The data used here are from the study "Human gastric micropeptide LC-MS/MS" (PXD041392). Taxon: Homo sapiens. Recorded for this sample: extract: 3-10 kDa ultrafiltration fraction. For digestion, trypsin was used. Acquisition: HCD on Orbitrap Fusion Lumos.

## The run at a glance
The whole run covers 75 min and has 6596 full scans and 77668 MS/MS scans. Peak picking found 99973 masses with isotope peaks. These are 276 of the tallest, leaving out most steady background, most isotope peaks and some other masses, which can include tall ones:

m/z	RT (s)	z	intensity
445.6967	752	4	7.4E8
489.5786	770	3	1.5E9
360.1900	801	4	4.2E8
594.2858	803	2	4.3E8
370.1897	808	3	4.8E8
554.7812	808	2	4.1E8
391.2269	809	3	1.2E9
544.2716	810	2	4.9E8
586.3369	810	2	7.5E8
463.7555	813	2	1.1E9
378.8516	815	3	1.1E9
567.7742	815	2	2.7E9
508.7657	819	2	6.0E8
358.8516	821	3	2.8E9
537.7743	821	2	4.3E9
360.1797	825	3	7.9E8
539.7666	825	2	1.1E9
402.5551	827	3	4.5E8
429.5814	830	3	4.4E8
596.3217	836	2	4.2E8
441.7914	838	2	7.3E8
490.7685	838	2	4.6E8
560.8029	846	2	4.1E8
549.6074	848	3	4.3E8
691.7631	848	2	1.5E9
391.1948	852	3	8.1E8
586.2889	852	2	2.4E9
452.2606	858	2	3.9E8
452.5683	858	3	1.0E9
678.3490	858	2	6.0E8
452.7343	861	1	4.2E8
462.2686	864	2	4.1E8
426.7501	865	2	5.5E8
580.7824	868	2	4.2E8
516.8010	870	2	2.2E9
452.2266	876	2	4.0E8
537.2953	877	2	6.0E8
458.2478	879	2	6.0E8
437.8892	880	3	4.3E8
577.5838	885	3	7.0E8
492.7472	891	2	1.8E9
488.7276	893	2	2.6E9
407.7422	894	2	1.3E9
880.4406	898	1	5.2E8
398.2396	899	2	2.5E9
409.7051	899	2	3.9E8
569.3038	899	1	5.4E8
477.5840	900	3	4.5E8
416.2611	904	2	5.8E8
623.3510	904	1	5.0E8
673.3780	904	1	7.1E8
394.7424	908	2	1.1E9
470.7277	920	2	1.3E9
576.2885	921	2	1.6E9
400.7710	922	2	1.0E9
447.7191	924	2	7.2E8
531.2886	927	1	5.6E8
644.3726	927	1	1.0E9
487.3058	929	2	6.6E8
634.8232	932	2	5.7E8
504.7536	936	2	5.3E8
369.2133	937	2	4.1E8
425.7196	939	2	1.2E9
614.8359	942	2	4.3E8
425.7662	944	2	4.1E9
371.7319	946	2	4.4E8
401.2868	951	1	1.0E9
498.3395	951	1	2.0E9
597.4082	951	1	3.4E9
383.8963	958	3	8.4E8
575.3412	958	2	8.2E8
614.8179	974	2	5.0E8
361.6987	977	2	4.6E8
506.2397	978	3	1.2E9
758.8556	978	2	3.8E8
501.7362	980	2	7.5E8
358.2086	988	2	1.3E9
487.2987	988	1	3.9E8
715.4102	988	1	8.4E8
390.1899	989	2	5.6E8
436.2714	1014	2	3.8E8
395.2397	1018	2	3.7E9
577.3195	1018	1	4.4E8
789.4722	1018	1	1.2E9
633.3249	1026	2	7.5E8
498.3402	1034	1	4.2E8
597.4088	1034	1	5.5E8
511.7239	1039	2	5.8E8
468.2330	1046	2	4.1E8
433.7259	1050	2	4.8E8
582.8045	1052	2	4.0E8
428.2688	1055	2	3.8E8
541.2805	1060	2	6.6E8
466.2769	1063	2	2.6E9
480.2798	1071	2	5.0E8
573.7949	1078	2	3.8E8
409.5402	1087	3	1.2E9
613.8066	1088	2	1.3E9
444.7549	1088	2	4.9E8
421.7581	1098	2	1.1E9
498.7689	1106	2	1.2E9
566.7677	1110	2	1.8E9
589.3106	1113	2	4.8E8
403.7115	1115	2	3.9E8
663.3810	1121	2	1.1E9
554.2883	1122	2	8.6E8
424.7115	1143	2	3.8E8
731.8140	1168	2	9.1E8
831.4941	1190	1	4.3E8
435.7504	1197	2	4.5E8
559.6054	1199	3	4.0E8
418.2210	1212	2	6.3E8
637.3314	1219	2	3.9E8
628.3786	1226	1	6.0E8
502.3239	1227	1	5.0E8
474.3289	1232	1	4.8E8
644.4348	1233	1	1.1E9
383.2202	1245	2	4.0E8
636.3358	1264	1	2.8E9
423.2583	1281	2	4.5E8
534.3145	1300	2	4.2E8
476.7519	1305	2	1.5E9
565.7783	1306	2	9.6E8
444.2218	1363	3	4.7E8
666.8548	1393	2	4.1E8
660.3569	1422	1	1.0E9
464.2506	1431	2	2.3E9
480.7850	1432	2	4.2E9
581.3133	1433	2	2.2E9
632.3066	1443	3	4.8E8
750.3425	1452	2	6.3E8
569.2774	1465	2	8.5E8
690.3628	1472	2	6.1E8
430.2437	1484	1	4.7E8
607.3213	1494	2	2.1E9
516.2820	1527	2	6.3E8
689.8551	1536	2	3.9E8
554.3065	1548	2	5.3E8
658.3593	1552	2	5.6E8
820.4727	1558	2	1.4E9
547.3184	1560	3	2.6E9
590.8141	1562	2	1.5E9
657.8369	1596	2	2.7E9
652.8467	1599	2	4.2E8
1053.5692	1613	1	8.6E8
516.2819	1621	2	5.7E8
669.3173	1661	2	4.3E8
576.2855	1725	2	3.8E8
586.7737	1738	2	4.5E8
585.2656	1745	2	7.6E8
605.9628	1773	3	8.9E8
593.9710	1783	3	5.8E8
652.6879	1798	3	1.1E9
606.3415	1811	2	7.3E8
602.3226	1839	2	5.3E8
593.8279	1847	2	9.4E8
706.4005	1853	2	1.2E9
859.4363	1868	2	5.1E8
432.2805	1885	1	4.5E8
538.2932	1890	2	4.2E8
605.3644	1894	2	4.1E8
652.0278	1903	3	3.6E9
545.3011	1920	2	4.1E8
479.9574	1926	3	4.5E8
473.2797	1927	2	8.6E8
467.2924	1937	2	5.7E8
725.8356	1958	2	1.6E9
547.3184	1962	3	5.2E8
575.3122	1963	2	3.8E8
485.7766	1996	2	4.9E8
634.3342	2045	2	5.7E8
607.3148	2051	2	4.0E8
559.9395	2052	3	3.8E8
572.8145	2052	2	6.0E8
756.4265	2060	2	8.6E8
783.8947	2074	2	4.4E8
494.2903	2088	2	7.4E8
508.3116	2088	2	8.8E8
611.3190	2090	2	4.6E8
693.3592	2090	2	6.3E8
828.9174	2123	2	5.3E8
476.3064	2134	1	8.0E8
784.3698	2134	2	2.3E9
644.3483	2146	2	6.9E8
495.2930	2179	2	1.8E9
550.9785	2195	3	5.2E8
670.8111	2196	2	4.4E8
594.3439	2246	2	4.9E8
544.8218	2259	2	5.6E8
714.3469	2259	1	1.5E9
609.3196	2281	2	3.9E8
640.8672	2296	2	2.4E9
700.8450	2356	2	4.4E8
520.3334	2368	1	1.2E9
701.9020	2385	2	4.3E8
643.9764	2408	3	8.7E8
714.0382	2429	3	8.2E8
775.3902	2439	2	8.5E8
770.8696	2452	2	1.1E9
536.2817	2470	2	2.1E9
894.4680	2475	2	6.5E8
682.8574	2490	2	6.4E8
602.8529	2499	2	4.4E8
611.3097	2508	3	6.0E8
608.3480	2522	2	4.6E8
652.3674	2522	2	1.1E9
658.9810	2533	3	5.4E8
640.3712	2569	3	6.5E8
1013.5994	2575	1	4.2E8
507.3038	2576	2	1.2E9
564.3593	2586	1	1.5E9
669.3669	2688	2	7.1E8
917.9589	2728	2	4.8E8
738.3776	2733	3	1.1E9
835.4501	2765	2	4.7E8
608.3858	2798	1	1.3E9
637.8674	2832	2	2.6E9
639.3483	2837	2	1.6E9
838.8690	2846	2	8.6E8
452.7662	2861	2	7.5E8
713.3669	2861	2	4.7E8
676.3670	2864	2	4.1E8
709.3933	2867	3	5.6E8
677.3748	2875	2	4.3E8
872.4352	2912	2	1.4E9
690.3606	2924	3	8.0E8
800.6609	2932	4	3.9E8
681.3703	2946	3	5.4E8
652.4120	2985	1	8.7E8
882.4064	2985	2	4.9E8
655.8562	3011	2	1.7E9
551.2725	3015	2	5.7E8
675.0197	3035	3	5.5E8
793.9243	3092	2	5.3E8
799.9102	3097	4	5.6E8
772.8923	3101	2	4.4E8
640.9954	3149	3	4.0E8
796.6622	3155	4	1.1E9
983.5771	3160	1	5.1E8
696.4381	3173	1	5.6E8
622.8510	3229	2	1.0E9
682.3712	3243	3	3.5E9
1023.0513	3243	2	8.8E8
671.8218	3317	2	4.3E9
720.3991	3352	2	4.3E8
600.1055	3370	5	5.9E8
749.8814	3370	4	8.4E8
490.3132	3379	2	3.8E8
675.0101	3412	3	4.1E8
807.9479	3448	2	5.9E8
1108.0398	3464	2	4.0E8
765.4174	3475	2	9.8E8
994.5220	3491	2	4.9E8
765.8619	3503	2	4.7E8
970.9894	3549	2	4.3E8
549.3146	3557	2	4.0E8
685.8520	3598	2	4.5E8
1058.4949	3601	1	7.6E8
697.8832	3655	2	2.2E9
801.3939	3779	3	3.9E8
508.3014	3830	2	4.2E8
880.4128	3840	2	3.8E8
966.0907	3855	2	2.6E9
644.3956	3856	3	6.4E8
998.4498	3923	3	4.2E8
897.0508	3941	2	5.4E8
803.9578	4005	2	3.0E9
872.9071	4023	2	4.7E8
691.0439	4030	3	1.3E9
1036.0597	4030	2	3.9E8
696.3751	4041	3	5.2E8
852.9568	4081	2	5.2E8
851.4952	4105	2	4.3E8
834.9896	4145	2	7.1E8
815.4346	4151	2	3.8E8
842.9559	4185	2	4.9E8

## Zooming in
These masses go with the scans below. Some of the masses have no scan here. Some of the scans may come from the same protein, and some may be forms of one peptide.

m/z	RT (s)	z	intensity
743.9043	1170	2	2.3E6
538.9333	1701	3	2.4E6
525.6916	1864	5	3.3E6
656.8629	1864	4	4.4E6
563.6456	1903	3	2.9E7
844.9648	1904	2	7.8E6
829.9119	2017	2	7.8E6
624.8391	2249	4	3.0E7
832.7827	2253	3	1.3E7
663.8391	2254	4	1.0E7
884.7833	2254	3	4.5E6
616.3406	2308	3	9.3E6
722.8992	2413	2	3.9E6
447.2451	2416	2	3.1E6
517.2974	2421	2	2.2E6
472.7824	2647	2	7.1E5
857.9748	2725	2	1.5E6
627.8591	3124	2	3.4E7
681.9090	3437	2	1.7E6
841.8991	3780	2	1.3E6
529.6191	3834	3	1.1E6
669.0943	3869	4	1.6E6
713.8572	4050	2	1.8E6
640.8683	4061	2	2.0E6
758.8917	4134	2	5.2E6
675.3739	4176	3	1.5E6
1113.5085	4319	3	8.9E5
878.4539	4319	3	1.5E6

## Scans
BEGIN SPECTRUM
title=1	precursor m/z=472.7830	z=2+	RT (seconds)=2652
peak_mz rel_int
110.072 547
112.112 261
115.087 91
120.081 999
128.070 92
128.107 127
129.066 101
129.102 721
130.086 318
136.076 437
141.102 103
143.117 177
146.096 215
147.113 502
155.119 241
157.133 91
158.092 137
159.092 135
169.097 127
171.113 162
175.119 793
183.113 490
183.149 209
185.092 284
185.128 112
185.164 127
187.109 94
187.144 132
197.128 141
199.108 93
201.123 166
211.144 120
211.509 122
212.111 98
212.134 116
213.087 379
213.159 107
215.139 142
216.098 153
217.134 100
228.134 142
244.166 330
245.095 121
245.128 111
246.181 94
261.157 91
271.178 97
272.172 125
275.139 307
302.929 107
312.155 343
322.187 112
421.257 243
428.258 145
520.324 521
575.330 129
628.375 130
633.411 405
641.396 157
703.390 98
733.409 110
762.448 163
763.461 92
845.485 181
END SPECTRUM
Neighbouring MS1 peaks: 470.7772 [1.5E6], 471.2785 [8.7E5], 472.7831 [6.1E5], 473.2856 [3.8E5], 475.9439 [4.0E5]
Proposed peptide: (+26.02)-VGEIVVFR 60%
Protein: Signal peptidase complex catalytic subunit SEC11A (SEC11A, P67812), if the peptide is right
Assigned peaks:
- F immonium, 120.081
- y1, 175.119
- y4, 520.324
- b2, 183.113
- y5, 633.411
- b3, 312.155
- y3, 421.257
- a2, 155.119
- y6, 762.448
- y1-NH3, 158.092
- y2, 322.187

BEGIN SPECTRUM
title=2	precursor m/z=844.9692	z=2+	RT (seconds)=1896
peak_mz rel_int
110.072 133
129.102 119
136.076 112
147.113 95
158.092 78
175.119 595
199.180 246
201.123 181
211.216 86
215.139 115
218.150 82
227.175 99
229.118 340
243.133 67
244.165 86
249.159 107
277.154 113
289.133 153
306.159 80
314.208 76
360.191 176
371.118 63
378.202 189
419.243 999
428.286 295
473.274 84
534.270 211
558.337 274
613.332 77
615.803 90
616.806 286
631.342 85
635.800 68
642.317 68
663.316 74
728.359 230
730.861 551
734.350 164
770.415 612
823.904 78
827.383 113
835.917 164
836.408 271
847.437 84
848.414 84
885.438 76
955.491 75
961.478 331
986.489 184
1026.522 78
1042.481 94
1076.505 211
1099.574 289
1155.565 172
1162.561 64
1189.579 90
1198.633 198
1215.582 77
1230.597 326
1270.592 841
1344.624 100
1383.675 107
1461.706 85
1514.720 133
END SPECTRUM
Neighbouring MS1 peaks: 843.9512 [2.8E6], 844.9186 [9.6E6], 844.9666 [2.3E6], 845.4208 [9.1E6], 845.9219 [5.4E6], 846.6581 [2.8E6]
Proposed peptide: LYTLVLTDPDAPSRK 99%
Protein: Phosphatidylethanolamine-binding protein 1 (PEBP1, P30086)
Assigned peaks:
- y7, 770.415
- y10, 1099.574
- y5, 558.337
- y11, 1198.633
- b3, 378.202
- y9, 986.489
- b3-H2O, 360.191
- y1-H2O, 129.102
- b2, 277.154
- Y immonium, 136.076
- a2, 249.159
- y1, 147.113
- b4-H2O, 473.274
- y8, 885.438
- internal TLV, 314.208

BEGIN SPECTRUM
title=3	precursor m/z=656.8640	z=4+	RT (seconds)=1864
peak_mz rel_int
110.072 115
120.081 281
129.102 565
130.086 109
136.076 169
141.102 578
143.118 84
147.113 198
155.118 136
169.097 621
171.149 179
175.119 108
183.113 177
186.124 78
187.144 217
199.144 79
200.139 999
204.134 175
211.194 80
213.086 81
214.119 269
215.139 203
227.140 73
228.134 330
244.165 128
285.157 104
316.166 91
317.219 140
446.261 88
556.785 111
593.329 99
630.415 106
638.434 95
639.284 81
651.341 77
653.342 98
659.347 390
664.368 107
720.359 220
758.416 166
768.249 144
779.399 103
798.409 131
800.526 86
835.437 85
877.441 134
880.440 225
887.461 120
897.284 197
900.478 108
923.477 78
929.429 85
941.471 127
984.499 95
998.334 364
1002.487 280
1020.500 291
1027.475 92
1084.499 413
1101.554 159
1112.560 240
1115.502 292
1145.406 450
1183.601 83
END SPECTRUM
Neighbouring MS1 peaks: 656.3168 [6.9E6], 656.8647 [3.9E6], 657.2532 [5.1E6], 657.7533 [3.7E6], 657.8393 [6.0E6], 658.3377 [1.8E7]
Proposed peptide: IVSRPEELREDDVGTGAGLLEIKK 90%
Protein: T-complex protein 1 subunit gamma (CCT3, P49368)
Assigned peaks:
- y1-H2O, 129.102
- b12²⁺, 720.359
- y1, 147.113
- b16²⁺, 877.441
- b14²⁺, 798.409
- b18²⁺, 941.471
- y1-NH3, 130.086
- y5, 630.415
- y7, 800.526
Probable second peptide in the scan: VNVDEVGGEALGR [z=2] - y1 175.119, b2 214.119, y7 659.347, y8 758.416, y9 887.461, y10 1002.487, y11 1101.554

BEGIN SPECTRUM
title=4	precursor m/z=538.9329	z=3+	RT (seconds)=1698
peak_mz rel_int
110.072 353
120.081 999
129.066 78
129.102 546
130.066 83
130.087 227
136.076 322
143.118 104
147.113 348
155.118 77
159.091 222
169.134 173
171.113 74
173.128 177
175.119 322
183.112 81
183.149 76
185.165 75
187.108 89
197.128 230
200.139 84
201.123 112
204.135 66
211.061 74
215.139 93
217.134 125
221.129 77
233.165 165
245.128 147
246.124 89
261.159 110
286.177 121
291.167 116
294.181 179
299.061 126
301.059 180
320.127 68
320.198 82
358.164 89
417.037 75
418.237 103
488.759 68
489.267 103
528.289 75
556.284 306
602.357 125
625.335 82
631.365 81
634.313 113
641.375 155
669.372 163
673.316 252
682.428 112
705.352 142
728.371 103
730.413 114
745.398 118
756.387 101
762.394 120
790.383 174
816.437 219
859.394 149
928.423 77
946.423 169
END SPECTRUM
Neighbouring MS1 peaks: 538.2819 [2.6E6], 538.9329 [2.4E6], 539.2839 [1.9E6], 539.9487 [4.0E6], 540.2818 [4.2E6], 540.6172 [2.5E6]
Proposed peptide: NRPTSISWDGLD(-18.01)SGK 45% / NRPTSISWD(-18.01)GLDSGK 40%
Localization is not certain.
Protein: Phosphatidylethanolamine-binding protein 1 (PEBP1, P30086)
Assigned peaks (top candidate):
- y1-H2O, 129.102
- y1, 147.113
- b5, 556.284
- y7, 673.316
- y1-NH3, 130.087
- W immonium, 159.091
- y9, 946.423
- b6, 669.372
- a6, 641.375
- y8, 859.394
- y3, 291.167
- y2-NH3, 187.108
- y9-H2O, 928.423
- a5, 528.289
- y2, 204.135

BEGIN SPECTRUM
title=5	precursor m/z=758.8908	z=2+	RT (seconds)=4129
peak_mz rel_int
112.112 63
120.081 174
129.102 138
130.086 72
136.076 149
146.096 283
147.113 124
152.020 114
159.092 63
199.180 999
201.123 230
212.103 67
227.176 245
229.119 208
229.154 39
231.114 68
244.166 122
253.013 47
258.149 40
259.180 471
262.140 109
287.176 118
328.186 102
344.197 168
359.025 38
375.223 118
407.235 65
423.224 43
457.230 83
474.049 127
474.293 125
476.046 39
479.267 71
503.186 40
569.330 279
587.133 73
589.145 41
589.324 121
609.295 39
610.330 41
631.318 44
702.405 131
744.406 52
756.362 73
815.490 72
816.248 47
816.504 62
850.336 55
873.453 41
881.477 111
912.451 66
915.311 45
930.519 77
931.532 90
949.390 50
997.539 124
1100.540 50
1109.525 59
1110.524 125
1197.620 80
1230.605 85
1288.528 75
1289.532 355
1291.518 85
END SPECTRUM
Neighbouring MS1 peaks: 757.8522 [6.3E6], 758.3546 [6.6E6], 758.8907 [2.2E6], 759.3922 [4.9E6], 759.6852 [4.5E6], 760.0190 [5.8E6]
Proposed peptide: (+26.02)-LFGYEPTIYYPK 75%
Protein: NAD(P)H-hydrate epimerase (NAXE, Q8NCW5), if the peptide is right
Assigned peaks:
- a2, 259.180
- F immonium, 120.081
- b3, 344.197
- Y immonium, 136.076
- y1-H2O, 129.102
- y1, 147.113
- y2, 244.166
- b2, 287.176
- y7, 881.477
- y10, 1230.605
- y1-NH3, 130.086
- a1, 112.112

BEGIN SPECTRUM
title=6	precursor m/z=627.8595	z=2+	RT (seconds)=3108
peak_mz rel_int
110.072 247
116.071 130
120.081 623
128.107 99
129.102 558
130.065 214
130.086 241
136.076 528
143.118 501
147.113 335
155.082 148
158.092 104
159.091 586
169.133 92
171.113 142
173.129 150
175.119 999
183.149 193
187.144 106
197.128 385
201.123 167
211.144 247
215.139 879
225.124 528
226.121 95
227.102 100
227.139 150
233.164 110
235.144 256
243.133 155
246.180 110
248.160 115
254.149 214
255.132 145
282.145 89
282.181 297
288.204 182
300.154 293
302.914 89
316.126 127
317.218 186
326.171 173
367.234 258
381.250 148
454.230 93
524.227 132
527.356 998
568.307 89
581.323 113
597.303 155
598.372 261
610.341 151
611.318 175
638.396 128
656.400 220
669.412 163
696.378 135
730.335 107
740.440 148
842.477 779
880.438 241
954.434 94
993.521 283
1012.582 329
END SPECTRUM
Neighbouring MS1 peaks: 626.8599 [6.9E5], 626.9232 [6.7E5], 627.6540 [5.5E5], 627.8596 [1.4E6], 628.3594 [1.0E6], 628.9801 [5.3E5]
Proposed peptide: ELGIWEPLAVK 99%
Protein: T-complex protein 1 subunit gamma (CCT3, P49368)
Assigned peaks:
- y5, 527.356
- a2, 215.139
- y7, 842.477
- W immonium, 159.091
- y1-H2O, 129.102
- b2-H2O, 225.124
- y1, 147.113
- y9, 1012.582
- internal PLA, 282.181
- b3, 300.154
- y1-NH3, 130.086
- y6, 656.400
- y3, 317.218
- b2, 243.133
- internal PLAV, 381.250
- y2, 246.180
- b3-H2O, 282.145

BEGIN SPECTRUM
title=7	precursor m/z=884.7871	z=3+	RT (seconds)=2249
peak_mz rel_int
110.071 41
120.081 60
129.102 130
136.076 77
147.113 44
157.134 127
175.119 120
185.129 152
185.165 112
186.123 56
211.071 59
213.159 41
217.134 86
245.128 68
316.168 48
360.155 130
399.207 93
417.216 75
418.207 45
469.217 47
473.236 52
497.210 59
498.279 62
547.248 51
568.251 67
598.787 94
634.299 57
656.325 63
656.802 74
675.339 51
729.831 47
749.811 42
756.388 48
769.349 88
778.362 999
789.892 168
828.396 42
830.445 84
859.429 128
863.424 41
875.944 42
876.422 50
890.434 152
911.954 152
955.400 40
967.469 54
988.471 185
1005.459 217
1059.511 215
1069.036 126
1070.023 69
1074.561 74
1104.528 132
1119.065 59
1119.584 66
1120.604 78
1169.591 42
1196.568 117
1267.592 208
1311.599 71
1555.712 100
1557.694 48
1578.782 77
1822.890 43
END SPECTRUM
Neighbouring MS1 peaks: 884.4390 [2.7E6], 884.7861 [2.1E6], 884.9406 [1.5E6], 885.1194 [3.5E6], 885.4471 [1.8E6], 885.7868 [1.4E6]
Proposed peptide: ALMTVGKEPFPTIYVDSQKENER 99%
Protein: Asparagine--tRNA ligase, cytoplasmic (NARS1, O43776)
Assigned peaks:
- y8, 1005.459
- y10, 1267.592
- y13²⁺, 789.892
- y7, 890.434
- y15²⁺, 911.954
- b2, 185.129
- y9, 1104.528
- a2, 157.134
- y18²⁺, 1069.036
- y1, 175.119
- b4-H2O, 399.207
- internal PF-CO, 217.134
- b8, 830.445
- Y immonium, 136.076
- y13, 1578.782
- b4, 417.216
- b10, 1074.561
- internal PF, 245.128
- b5-H2O, 498.279
- F immonium, 120.081
- y10²⁺, 634.299
- internal GK, 186.123
- y16-H2O²⁺, 967.469
- internal SQKE, 473.236
- y5, 675.339
- y4, 547.248
- b3, 316.168
- y3, 418.207
- y15, 1822.890
- y14²⁺, 863.424

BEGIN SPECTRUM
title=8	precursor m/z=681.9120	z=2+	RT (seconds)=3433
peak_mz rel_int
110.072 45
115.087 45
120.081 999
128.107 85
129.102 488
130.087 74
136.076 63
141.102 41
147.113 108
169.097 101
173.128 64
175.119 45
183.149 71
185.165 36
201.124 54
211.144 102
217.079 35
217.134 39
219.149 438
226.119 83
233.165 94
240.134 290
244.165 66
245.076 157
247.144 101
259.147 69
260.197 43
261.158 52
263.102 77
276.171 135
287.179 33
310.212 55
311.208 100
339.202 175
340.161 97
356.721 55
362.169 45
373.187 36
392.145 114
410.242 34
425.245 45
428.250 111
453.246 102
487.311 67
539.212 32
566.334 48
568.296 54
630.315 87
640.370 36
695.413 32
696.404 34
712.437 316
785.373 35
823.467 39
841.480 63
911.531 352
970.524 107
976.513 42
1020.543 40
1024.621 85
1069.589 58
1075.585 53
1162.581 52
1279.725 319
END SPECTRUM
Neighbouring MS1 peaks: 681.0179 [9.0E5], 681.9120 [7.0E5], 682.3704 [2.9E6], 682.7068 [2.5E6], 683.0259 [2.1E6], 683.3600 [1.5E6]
Proposed peptide: (+26.02)-AAAVLPVLDLAQR 35%
Protein: NADH dehydrogenase [ubiquinone] flavoprotein 2, mitochondrial (NDUFV2, P19404), if the peptide is right
Assigned peaks:
- y8, 911.531
- b3, 240.134
- b4, 339.202
- b2, 169.097
- a4, 311.208
- y9, 1024.621
- y1, 175.119
- a2, 141.102

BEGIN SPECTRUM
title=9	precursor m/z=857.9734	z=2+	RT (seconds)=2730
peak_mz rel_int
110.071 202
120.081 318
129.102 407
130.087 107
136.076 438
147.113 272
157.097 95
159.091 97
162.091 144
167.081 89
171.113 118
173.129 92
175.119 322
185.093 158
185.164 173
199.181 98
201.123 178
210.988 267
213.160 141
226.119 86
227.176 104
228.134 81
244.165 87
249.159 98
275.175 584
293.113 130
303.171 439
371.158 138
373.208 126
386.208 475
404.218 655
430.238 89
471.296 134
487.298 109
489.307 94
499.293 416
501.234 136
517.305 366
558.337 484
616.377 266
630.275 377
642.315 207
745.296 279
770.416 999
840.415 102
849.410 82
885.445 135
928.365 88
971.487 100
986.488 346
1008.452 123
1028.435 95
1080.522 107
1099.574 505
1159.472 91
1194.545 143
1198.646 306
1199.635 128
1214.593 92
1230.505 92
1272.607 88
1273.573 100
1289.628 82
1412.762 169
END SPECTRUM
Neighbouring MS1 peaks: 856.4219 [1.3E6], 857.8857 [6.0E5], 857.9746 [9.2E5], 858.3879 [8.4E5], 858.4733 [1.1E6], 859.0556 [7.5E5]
Compared with scan 2, the neutral mass is about 26.01 Da heavier. The peaks in common include scan 2's y1, y5, y7, y8, y9, y10 and y11. Shifted by that mass: that scan's b2 to 303.171, b3 to 404.218.
Proposed peptide: (+26.02)-LYTLVLTDPDAPSRK 90%
Protein: Phosphatidylethanolamine-binding protein 1 (PEBP1, P30086)
Assigned peaks:
- y7, 770.416
- b3, 404.218
- a2, 275.175
- y10, 1099.574
- y5, 558.337
- b3-H2O, 386.208
- b2, 303.171
- Y immonium, 136.076
- b4-H2O, 499.293
- y1-H2O, 129.102
- b4, 517.305
- y9, 986.488
- y11, 1198.646
- y1, 147.113
- b5, 616.377
- internal LV-CO, 185.164
- y13, 1412.762
- internal PS, 185.093
- internal LV, 213.160
- internal DAPS, 371.158
- y8, 885.445
- y4, 487.298
- y1-NH3, 130.087
- internal PS-CO, 157.097
- a4, 489.307
- internal PS-H2O, 167.081

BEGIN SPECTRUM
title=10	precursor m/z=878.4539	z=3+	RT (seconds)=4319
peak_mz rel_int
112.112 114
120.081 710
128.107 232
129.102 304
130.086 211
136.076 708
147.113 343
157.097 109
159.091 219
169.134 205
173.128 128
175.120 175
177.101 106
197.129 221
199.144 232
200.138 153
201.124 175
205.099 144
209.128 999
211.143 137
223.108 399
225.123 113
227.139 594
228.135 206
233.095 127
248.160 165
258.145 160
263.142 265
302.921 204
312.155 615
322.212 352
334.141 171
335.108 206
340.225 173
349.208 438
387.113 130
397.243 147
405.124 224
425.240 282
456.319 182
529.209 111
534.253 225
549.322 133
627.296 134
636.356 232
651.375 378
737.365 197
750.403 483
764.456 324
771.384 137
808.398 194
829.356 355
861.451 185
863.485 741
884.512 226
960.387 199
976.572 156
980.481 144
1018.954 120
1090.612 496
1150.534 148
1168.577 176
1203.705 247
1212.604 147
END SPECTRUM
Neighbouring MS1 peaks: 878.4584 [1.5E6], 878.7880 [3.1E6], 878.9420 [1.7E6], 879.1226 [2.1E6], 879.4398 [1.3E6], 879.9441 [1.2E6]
Proposed peptide: (+26.02)-ISIPVDISDSDMMLNIINSSITTK 85%
Protein: T-complex protein 1 subunit gamma (CCT3, P49368)
Assigned peaks:
- b2-H2O, 209.128
- y8, 863.485
- internal PVD, 312.155
- b2, 227.139
- y10, 1090.612
- y7, 750.403
- y3, 349.208
- b6, 651.375
- b3-H2O, 322.212
- y1, 147.113
- b7, 764.456
- y1-H2O, 129.102
- internal IPVD, 425.240
- y11, 1203.705
- y6, 636.356
- a2, 199.144
- internal SDSD, 405.124
- internal PV, 197.129
- y1-NH3, 130.086
- internal LN, 228.135
- internal PV-CO, 169.134
- b11, 1168.577
- internal SI, 201.124
- b3, 340.225
- y2, 248.160
- y9, 976.572
- internal LN-CO, 200.138
- internal SIPV, 397.243
- internal IP, 211.143
- internal PVDISD, 627.296
- y5, 549.322
- internal SI-CO, 173.128
- a1, 112.112

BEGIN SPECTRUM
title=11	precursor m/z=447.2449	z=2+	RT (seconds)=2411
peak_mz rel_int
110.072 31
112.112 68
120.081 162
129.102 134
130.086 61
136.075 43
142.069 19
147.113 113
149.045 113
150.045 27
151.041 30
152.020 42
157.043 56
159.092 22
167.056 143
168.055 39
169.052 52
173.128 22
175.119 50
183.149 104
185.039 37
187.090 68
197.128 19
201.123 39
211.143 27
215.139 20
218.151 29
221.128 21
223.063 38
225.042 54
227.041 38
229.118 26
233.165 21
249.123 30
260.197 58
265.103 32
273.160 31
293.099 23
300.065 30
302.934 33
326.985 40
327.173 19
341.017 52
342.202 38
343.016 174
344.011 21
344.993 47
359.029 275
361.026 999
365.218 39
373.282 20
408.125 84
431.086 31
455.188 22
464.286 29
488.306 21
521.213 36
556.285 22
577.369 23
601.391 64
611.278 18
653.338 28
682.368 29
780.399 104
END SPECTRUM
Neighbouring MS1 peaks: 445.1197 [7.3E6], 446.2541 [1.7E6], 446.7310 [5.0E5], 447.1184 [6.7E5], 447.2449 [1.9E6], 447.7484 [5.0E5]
Proposed peptide: IMEM(+15.99)LLK 55% / IM(+15.99)EMLLK 10%
Localization is not certain.
Protein: Sodium channel protein type 4 subunit alpha (SCN4A, P35499) (or a close relative), if the peptide is right
Assigned peaks (top candidate):
- y1-H2O, 129.102
- y1, 147.113
- y6, 780.399
- y1-NH3, 130.086
- y2, 260.197
- b4, 521.213
- y3, 373.282

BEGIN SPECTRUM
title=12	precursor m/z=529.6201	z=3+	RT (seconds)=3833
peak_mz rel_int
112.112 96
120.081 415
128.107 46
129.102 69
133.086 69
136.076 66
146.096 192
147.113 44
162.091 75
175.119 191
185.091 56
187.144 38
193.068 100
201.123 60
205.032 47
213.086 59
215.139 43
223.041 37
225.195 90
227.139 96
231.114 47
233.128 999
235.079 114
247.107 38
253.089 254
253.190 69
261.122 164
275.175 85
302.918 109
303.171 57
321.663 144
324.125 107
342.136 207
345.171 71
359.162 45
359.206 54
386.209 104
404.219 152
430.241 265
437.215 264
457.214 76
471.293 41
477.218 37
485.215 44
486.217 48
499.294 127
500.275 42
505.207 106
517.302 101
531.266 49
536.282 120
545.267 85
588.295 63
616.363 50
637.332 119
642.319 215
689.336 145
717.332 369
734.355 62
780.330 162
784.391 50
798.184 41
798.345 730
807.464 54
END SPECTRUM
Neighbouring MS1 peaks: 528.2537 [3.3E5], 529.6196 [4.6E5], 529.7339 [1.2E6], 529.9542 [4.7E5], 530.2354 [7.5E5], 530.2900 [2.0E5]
Relative to scan 9, this peptide measures about 128.09 Da lighter. Shared peaks include scan 9's b2, b3, b4 and b5. Moved by the same mass: that scan's y4 to 359.206 (y3 here), y5 to 430.241 (y4 here), y7 to 642.319 (y6 here).
Proposed peptide: (+26.02)-LYTLVLTDPDAPSR 85%
Protein: Phosphatidylethanolamine-binding protein 1 (PEBP1, P30086)
Assigned peaks:
- y4, 430.241
- y6, 642.319
- y1, 175.119
- b3, 404.219
- y6²⁺, 321.663
- b4-H2O, 499.294
- b3-H2O, 386.209
- b4, 517.302
- a1, 112.112
- y5, 545.267
- a2, 275.175
- Y immonium, 136.076
- b2, 303.171
- y3, 359.206
- b5, 616.363

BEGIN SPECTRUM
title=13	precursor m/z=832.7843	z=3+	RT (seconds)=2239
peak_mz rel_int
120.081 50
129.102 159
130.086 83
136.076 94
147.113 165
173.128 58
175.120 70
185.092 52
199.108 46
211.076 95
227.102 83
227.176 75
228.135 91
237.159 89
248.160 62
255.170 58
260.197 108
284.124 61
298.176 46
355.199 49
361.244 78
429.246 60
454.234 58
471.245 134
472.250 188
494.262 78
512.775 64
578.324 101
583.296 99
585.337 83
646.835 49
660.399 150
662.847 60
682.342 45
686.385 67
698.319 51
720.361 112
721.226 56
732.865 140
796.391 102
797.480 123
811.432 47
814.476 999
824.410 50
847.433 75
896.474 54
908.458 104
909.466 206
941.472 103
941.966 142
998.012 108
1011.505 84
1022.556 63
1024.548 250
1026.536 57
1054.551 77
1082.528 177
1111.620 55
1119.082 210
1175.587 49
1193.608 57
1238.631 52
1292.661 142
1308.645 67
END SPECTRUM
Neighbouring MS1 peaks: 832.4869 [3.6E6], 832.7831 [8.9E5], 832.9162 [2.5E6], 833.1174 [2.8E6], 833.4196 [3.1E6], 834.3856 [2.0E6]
Against scan 3, the neutral mass is about 128.10 Da lighter. The peaks in common include scan 3's b12²⁺, b18²⁺ and y1.
Proposed peptide: IVSRPEELREDDVGTGAGLLEIK 90%
Protein: T-complex protein 1 subunit gamma (CCT3, P49368)
Assigned peaks:
- b21²⁺, 1119.082
- y1, 147.113
- y1-H2O, 129.102
- b18²⁺ iso1, 941.966
- b12²⁺, 720.361
- b19²⁺, 998.012
- y2, 260.197
- b18²⁺, 941.472
- y1-NH3, 130.086
- b20²⁺, 1054.551
- b11²⁺, 662.847
- b7, 811.432

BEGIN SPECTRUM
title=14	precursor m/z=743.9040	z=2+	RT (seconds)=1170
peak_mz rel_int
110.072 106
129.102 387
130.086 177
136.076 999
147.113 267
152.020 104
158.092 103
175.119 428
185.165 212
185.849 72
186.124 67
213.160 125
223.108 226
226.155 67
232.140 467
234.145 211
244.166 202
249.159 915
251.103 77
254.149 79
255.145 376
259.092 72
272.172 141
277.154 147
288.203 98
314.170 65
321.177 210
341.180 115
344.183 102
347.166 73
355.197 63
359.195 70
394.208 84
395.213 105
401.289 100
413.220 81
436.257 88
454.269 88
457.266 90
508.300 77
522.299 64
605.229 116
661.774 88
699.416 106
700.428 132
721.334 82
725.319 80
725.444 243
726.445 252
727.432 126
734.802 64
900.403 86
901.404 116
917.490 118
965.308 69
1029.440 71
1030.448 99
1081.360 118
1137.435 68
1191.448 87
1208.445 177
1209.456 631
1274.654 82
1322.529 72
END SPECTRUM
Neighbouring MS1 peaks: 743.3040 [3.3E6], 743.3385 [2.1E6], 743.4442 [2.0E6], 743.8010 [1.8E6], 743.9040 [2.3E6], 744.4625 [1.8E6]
Proposed peptide: LVEEVTDDKTLPK 90%
Protein: Guanosine-3',5'-bis(diphosphate) 3'-pyrophosphohydrolase MESH1 (HDDC3, Q8N4P3)
Assigned peaks:
- y1-H2O, 129.102
- y1, 147.113
- a2, 185.165
- y2, 244.166
- y1-NH3, 130.086
- b2, 213.160
- y8, 917.490
- b8, 901.404
- y11, 1274.654
- y2-H2O, 226.155

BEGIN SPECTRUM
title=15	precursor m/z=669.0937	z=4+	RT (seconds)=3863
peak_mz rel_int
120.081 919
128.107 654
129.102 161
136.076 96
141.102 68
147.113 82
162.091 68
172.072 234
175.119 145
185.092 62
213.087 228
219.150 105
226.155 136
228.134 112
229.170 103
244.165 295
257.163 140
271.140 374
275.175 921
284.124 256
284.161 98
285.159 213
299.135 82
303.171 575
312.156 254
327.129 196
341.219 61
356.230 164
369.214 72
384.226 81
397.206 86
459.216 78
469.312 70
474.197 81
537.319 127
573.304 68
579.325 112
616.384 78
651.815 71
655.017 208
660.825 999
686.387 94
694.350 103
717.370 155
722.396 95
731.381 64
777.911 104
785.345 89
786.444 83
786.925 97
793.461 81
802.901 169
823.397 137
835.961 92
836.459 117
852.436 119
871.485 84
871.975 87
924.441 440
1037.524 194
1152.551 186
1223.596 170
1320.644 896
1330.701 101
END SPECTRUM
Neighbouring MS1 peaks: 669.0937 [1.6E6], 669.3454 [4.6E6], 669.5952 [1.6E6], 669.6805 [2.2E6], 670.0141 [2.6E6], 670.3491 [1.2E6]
Proposed peptide: (+26.02)-EGVFPDNFAVQINELDKDFPKPK 85%
Protein: CD2-associated protein (CD2AP, Q9Y5K6)
Assigned peaks:
- F immonium, 120.081
- y2, 244.165
- b3, 312.156
- b2, 213.087
- internal PDN, 327.129
- y1-H2O, 129.102
- y2-H2O, 226.155
- y14²⁺ iso1, 836.459
- y13-NH3²⁺, 777.911
- y11, 1330.701
- a3, 284.161
- y12²⁺, 722.396
- y14²⁺, 835.961
- b7, 785.345
- y15²⁺, 871.485
- y1, 147.113
- internal FPDN, 474.197
- y5, 616.384
- y4, 469.312
- a2, 185.092
- internal VQI, 341.219

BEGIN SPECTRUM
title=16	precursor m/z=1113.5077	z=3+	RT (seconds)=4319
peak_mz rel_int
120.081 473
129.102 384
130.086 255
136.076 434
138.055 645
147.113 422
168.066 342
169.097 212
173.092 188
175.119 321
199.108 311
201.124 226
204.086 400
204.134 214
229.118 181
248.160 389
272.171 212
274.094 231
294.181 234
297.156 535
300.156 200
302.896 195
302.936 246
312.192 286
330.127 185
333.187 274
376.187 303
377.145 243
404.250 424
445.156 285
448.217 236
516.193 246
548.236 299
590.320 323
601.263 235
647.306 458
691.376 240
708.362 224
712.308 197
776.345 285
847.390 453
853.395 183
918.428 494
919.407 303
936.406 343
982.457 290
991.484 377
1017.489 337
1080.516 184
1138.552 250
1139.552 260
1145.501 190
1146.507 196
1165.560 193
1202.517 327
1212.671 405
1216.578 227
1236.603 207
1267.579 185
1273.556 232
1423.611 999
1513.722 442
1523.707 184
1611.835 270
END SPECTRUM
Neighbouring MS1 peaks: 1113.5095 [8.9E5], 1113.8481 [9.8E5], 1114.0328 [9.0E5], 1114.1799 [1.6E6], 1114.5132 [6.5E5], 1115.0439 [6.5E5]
Proposed peptide: (+42.01)-FTEQVEAAVEALSSDPAQPMDENEFIDASR 40%
Protein: Catenin alpha-1 (CTNNA1, P35221), if the peptide is right
Assigned peaks:
- y12, 1423.611
- internal PAQ, 297.156
- b8, 918.428
- F immonium, 120.081
- b5, 647.306
- b7, 847.390
- b9, 1017.489
- y22-NH3²⁺, 1202.517
- y1, 175.119
- internal FID, 376.187
- b4, 548.236
- b6, 776.345
- y3, 333.187
- y4, 448.217
- y24-NH3²⁺, 1273.556
- y6, 708.362
- internal VEA, 300.156
- y12²⁺, 712.308
- y9, 1080.516

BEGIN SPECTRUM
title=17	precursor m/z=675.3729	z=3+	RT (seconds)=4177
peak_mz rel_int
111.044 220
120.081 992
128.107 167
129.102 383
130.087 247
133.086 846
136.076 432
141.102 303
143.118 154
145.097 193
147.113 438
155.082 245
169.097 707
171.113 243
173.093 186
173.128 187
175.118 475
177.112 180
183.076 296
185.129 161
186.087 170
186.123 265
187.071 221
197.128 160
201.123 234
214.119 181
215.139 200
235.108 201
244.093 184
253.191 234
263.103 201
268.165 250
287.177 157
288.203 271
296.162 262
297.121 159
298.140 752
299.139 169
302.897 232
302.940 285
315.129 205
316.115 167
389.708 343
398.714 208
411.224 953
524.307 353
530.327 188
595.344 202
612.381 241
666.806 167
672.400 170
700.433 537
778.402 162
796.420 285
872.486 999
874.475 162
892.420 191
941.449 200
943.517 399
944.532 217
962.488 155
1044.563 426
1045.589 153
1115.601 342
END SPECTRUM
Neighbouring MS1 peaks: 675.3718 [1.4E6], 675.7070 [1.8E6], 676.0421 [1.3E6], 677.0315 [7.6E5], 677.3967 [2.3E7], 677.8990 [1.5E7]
Proposed peptide: (+26.02)-AAELIANSLATAGDGLIELR 90%
Protein: Prohibitin 1 (PHB1, P35232)
Assigned peaks:
- y8, 872.486
- b4, 411.224
- b3, 298.140
- b2, 169.097
- y6, 700.433
- y1, 175.118
- y10, 1044.563
- y9, 943.517
- b5, 524.307
- y11, 1115.601
- a2, 141.102
- b8, 796.420
- y2, 288.203
- b6, 595.344
- y4, 530.327
- internal AGD, 244.093
- b8-H2O, 778.402

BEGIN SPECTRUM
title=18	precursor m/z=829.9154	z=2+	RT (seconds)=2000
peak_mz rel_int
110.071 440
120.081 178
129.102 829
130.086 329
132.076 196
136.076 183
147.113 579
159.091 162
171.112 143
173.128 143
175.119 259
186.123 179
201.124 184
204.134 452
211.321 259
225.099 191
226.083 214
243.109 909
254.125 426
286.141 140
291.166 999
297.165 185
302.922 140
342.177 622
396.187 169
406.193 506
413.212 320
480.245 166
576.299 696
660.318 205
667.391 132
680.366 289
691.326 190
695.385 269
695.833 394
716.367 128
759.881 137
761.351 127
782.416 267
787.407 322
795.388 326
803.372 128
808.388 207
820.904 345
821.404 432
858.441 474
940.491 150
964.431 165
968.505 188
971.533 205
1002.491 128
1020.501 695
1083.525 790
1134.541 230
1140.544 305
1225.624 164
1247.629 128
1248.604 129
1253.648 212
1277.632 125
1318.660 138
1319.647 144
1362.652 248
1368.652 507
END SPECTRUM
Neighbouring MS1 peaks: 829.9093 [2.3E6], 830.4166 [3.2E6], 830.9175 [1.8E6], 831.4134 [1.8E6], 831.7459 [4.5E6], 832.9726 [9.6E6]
Proposed peptide: (+26.02)-NRPTSISWDGLDSGK 70%
Protein: Phosphatidylethanolamine-binding protein 1 (PEBP1, P30086), if the peptide is right
Assigned peaks:
- y3, 291.166
- y1-H2O, 129.102
- b9, 1083.525
- y6, 576.299
- y1, 147.113
- b12, 1368.652
- y4, 406.193
- y2, 204.134
- parent-NH3²⁺, 821.404
- parent-H2O²⁺, 820.904
- y1-NH3, 130.086
- b10, 1140.544
- b6, 695.385
- b7, 782.416
- y13, 1362.652
- y7, 691.326
- b8, 968.505
- b2, 297.165
- internal SI, 201.124
- y2-H2O, 186.123
- y9, 964.431
- W immonium, 159.091
- internal SI-CO, 173.128
- internal GL, 171.112
- internal PTS, 286.141
- y14²⁺, 759.881
- a6, 667.391

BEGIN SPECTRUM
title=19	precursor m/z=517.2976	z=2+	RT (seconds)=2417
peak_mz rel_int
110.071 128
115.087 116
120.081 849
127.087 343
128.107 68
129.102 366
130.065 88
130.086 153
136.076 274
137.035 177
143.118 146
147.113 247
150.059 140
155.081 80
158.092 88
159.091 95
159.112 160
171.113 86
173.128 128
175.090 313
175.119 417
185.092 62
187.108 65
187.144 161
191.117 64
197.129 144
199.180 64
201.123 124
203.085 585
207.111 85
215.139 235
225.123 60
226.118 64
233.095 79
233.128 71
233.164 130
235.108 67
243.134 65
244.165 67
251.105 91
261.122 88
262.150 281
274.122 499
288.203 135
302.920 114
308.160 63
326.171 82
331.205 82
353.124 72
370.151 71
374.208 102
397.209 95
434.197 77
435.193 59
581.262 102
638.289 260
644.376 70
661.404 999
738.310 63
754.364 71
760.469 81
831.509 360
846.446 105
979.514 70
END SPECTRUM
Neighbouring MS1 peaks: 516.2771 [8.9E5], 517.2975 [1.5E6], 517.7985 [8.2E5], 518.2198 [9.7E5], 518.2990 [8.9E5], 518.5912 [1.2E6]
Proposed peptide: AMAVPYLLR 99%
Protein: Melanophilin (MLPH, Q9BV36)
Assigned peaks:
- y5, 661.404
- b2, 203.085
- b3, 274.122
- y1, 175.119
- y7, 831.509
- a2, 175.090
- Y immonium, 136.076
- y2, 288.203
- internal PYL, 374.208
- y1-NH3, 158.092
- y5²⁺, 331.205
- y6, 760.469
- y5-NH3, 644.376

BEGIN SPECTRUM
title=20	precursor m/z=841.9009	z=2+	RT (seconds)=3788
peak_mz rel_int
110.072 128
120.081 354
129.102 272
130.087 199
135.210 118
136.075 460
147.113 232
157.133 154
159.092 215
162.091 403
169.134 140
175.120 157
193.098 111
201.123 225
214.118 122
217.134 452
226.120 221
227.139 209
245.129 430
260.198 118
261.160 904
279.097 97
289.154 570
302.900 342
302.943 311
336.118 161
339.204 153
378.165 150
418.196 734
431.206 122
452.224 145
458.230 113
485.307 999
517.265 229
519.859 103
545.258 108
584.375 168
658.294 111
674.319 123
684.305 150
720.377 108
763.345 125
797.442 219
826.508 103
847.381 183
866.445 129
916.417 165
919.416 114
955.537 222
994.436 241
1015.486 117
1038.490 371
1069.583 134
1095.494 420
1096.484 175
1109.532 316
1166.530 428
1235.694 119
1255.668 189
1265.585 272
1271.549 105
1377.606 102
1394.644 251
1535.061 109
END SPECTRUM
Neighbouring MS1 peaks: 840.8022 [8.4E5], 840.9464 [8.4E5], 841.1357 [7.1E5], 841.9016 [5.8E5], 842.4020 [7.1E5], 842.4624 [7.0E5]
Proposed peptide: (+26.02)-VYEVATFYTMYNR 80%
Protein: NADH dehydrogenase [ubiquinone] flavoprotein 2, mitochondrial (NDUFV2, P19404), if the peptide is right
Assigned peaks:
- a2, 261.160
- b3, 418.196
- b2, 289.154
- Y immonium, 136.075
- y9, 1166.530
- y8, 1095.494
- F immonium, 120.081
- y10, 1265.585
- b11, 1394.644
- y7, 994.436
- b4, 517.265
- y6, 847.381
- y1, 175.120
- y5, 684.305
- y3, 452.224
- y11-NH3, 1377.606

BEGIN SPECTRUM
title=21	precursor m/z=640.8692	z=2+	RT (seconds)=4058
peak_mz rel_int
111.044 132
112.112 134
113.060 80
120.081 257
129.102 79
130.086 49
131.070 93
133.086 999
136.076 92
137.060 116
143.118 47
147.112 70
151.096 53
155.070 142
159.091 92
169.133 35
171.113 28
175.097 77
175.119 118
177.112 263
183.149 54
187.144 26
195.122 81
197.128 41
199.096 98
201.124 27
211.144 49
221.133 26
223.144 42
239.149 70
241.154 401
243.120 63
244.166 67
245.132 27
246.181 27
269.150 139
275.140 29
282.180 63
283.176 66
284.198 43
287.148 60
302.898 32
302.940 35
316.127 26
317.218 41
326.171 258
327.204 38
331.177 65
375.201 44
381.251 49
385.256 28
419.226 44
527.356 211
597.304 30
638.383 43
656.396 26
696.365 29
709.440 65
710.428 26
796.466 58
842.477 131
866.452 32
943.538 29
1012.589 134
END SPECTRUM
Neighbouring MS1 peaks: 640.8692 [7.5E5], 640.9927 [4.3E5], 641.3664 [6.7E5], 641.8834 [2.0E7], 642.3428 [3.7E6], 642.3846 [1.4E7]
Relative to scan 6, this peptide measures about 26.02 Da heavier. Recurring here: that scan's y1, y2, y3, y5, y6, y7 and y9. Shifted by that mass: scan 6's b2 to 269.150, b3 to 326.171.
Proposed peptide: (+26.02)-ELGIWEPLAVK 90%
Protein: T-complex protein 1 subunit gamma (CCT3, P49368)
Assigned peaks:
- a2, 241.154
- b3, 326.171
- y5, 527.356
- b2, 269.150
- y9, 1012.589
- y7, 842.477
- W immonium, 159.091
- y1-H2O, 129.102
- y1, 147.112
- internal PLA, 282.180
- internal PLAV, 381.251
- y1-NH3, 130.086
- internal LGI, 284.198
- y6-H2O, 638.383
- y3, 317.218
- y2, 246.181
- y6, 656.396

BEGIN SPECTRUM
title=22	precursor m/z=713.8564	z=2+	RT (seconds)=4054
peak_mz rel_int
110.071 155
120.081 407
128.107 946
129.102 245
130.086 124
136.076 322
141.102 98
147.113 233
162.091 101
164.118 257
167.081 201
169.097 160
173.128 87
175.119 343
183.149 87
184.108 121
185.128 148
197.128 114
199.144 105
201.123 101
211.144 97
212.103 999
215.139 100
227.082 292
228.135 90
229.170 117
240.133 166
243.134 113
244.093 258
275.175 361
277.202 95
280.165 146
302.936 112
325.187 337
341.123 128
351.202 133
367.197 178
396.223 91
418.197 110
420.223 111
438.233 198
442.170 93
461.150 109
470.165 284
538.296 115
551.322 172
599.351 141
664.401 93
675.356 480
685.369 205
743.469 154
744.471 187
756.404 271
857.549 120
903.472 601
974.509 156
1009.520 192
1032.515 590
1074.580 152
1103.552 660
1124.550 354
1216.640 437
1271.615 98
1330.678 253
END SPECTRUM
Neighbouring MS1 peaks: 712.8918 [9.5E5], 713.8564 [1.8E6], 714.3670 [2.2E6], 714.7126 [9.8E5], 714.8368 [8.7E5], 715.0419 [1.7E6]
Proposed peptide: (+42.01)-IFDSEEILAGYK 85%
Protein: Asparagine--tRNA ligase, cytoplasmic (NARS1, O43776)
Assigned peaks:
- a1, 128.107
- F immonium, 120.081
- a2, 275.175
- y10, 1124.550
- Y immonium, 136.076
- y1-H2O, 129.102
- y1, 147.113
- y4, 438.233
- y9, 1009.520
- y3, 367.197
- y5, 551.322
- y1-NH3, 130.086
- y4-H2O, 420.223
- b3, 418.197
- internal DSEE, 461.150
- y11, 1271.615
- y6, 664.401

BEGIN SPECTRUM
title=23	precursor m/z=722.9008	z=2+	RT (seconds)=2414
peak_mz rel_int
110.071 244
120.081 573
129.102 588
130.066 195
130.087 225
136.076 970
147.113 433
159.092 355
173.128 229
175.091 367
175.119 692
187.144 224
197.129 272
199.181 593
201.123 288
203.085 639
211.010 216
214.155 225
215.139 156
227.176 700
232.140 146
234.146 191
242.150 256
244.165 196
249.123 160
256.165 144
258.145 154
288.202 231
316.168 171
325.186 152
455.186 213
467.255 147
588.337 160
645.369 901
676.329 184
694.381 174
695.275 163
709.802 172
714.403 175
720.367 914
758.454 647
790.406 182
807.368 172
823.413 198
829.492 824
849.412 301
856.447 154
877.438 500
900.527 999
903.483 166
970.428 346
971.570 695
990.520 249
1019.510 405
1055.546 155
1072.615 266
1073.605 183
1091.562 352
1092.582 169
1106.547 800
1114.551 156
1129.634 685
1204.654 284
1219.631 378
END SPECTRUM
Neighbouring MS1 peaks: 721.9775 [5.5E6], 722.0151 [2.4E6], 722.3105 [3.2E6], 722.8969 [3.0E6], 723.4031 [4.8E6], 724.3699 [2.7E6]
Proposed peptide: MALGTAAALGSNVIR 99%
Protein: Melanophilin (MLPH, Q9BV36)
Assigned peaks:
- y9, 900.527
- y6, 645.369
- y8, 829.492
- y10, 971.570
- y1, 175.119
- y12, 1129.634
- y7, 758.454
- b2, 203.085
- a2, 175.091
- y11, 1072.615
- internal ALG, 242.150
- y2, 288.202
- b3, 316.168
- internal LGS, 258.145
- internal AAL, 256.165

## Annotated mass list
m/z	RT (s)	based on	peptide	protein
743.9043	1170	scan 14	LVEEVTDDKTLPK	HDDC3
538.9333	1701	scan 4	NRPTSISWDGLD(-18.01)SGK (site uncertain)	PEBP1
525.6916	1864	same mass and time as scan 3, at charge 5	IVSRPEELREDDVGTGAGLLEIKK	CCT3
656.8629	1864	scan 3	IVSRPEELREDDVGTGAGLLEIKK	CCT3
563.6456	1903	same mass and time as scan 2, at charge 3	LYTLVLTDPDAPSRK	PEBP1
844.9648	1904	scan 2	LYTLVLTDPDAPSRK	PEBP1
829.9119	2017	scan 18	(+26.02)-NRPTSISWDGLDSGK (uncertain)	PEBP1, if the peptide is right
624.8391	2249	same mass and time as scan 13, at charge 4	IVSRPEELREDDVGTGAGLLEIK	CCT3
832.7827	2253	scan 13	IVSRPEELREDDVGTGAGLLEIK	CCT3
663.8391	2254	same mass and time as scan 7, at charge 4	ALMTVGKEPFPTIYVDSQKENER	NARS1
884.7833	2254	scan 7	ALMTVGKEPFPTIYVDSQKENER	NARS1
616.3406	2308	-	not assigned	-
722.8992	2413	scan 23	MALGTAAALGSNVIR	MLPH
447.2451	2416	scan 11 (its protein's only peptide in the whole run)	IMEM(+15.99)LLK (uncertain)	SCN4A (or a close relative), if the peptide is right (rests on one peptide)
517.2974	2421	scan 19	AMAVPYLLR	MLPH
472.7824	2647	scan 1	(+26.02)-VGEIVVFR (uncertain)	SEC11A, if the peptide is right
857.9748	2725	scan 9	(+26.02)-LYTLVLTDPDAPSRK	PEBP1
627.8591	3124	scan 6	ELGIWEPLAVK	CCT3
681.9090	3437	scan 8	(+26.02)-AAAVLPVLDLAQR (only a guess)	NDUFV2, if the peptide is right
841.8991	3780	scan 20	(+26.02)-VYEVATFYTMYNR (uncertain)	NDUFV2, if the peptide is right
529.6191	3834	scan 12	(+26.02)-LYTLVLTDPDAPSR	PEBP1
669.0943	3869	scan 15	(+26.02)-EGVFPDNFAVQINELDKDFPKPK	CD2AP
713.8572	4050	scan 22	(+42.01)-IFDSEEILAGYK	NARS1
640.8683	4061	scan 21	(+26.02)-ELGIWEPLAVK	CCT3
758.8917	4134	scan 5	(+26.02)-LFGYEPTIYYPK (uncertain)	NAXE, if the peptide is right
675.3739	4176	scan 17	(+26.02)-AAELIANSLATAGDGLIELR	PHB1
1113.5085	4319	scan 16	(+42.01)-FTEQVEAAVEALSSDPAQPMDENEFIDASR (only a guess)	CTNNA1, if the peptide is right
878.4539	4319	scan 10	(+26.02)-ISIPVDISDSDMMLNIINSSITTK	CCT3

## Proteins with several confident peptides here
- Scans 2, 4, 9 and 12: 3 peptides of Phosphatidylethanolamine-binding protein 1 (PEBP1, P30086). These scans cover residues 48-77 of its 187 residues. Scan 18 may belong here too.
- Scans 3, 6, 10, 13 and 21: 4 peptides of T-complex protein 1 subunit gamma (CCT3, P49368). These scans cover residues 140-163, 331-354 and 492-502 of its 545 residues.
- Scans 7 and 22: 2 peptides of Asparagine--tRNA ligase, cytoplasmic (NARS1, O43776). These scans cover residues 32-54 and 479-490 of its 548 residues.
- Scans 19 and 23: 2 peptides of Melanophilin (MLPH, Q9BV36). These scans cover residues 285-299 and 540-548 of its 600 residues.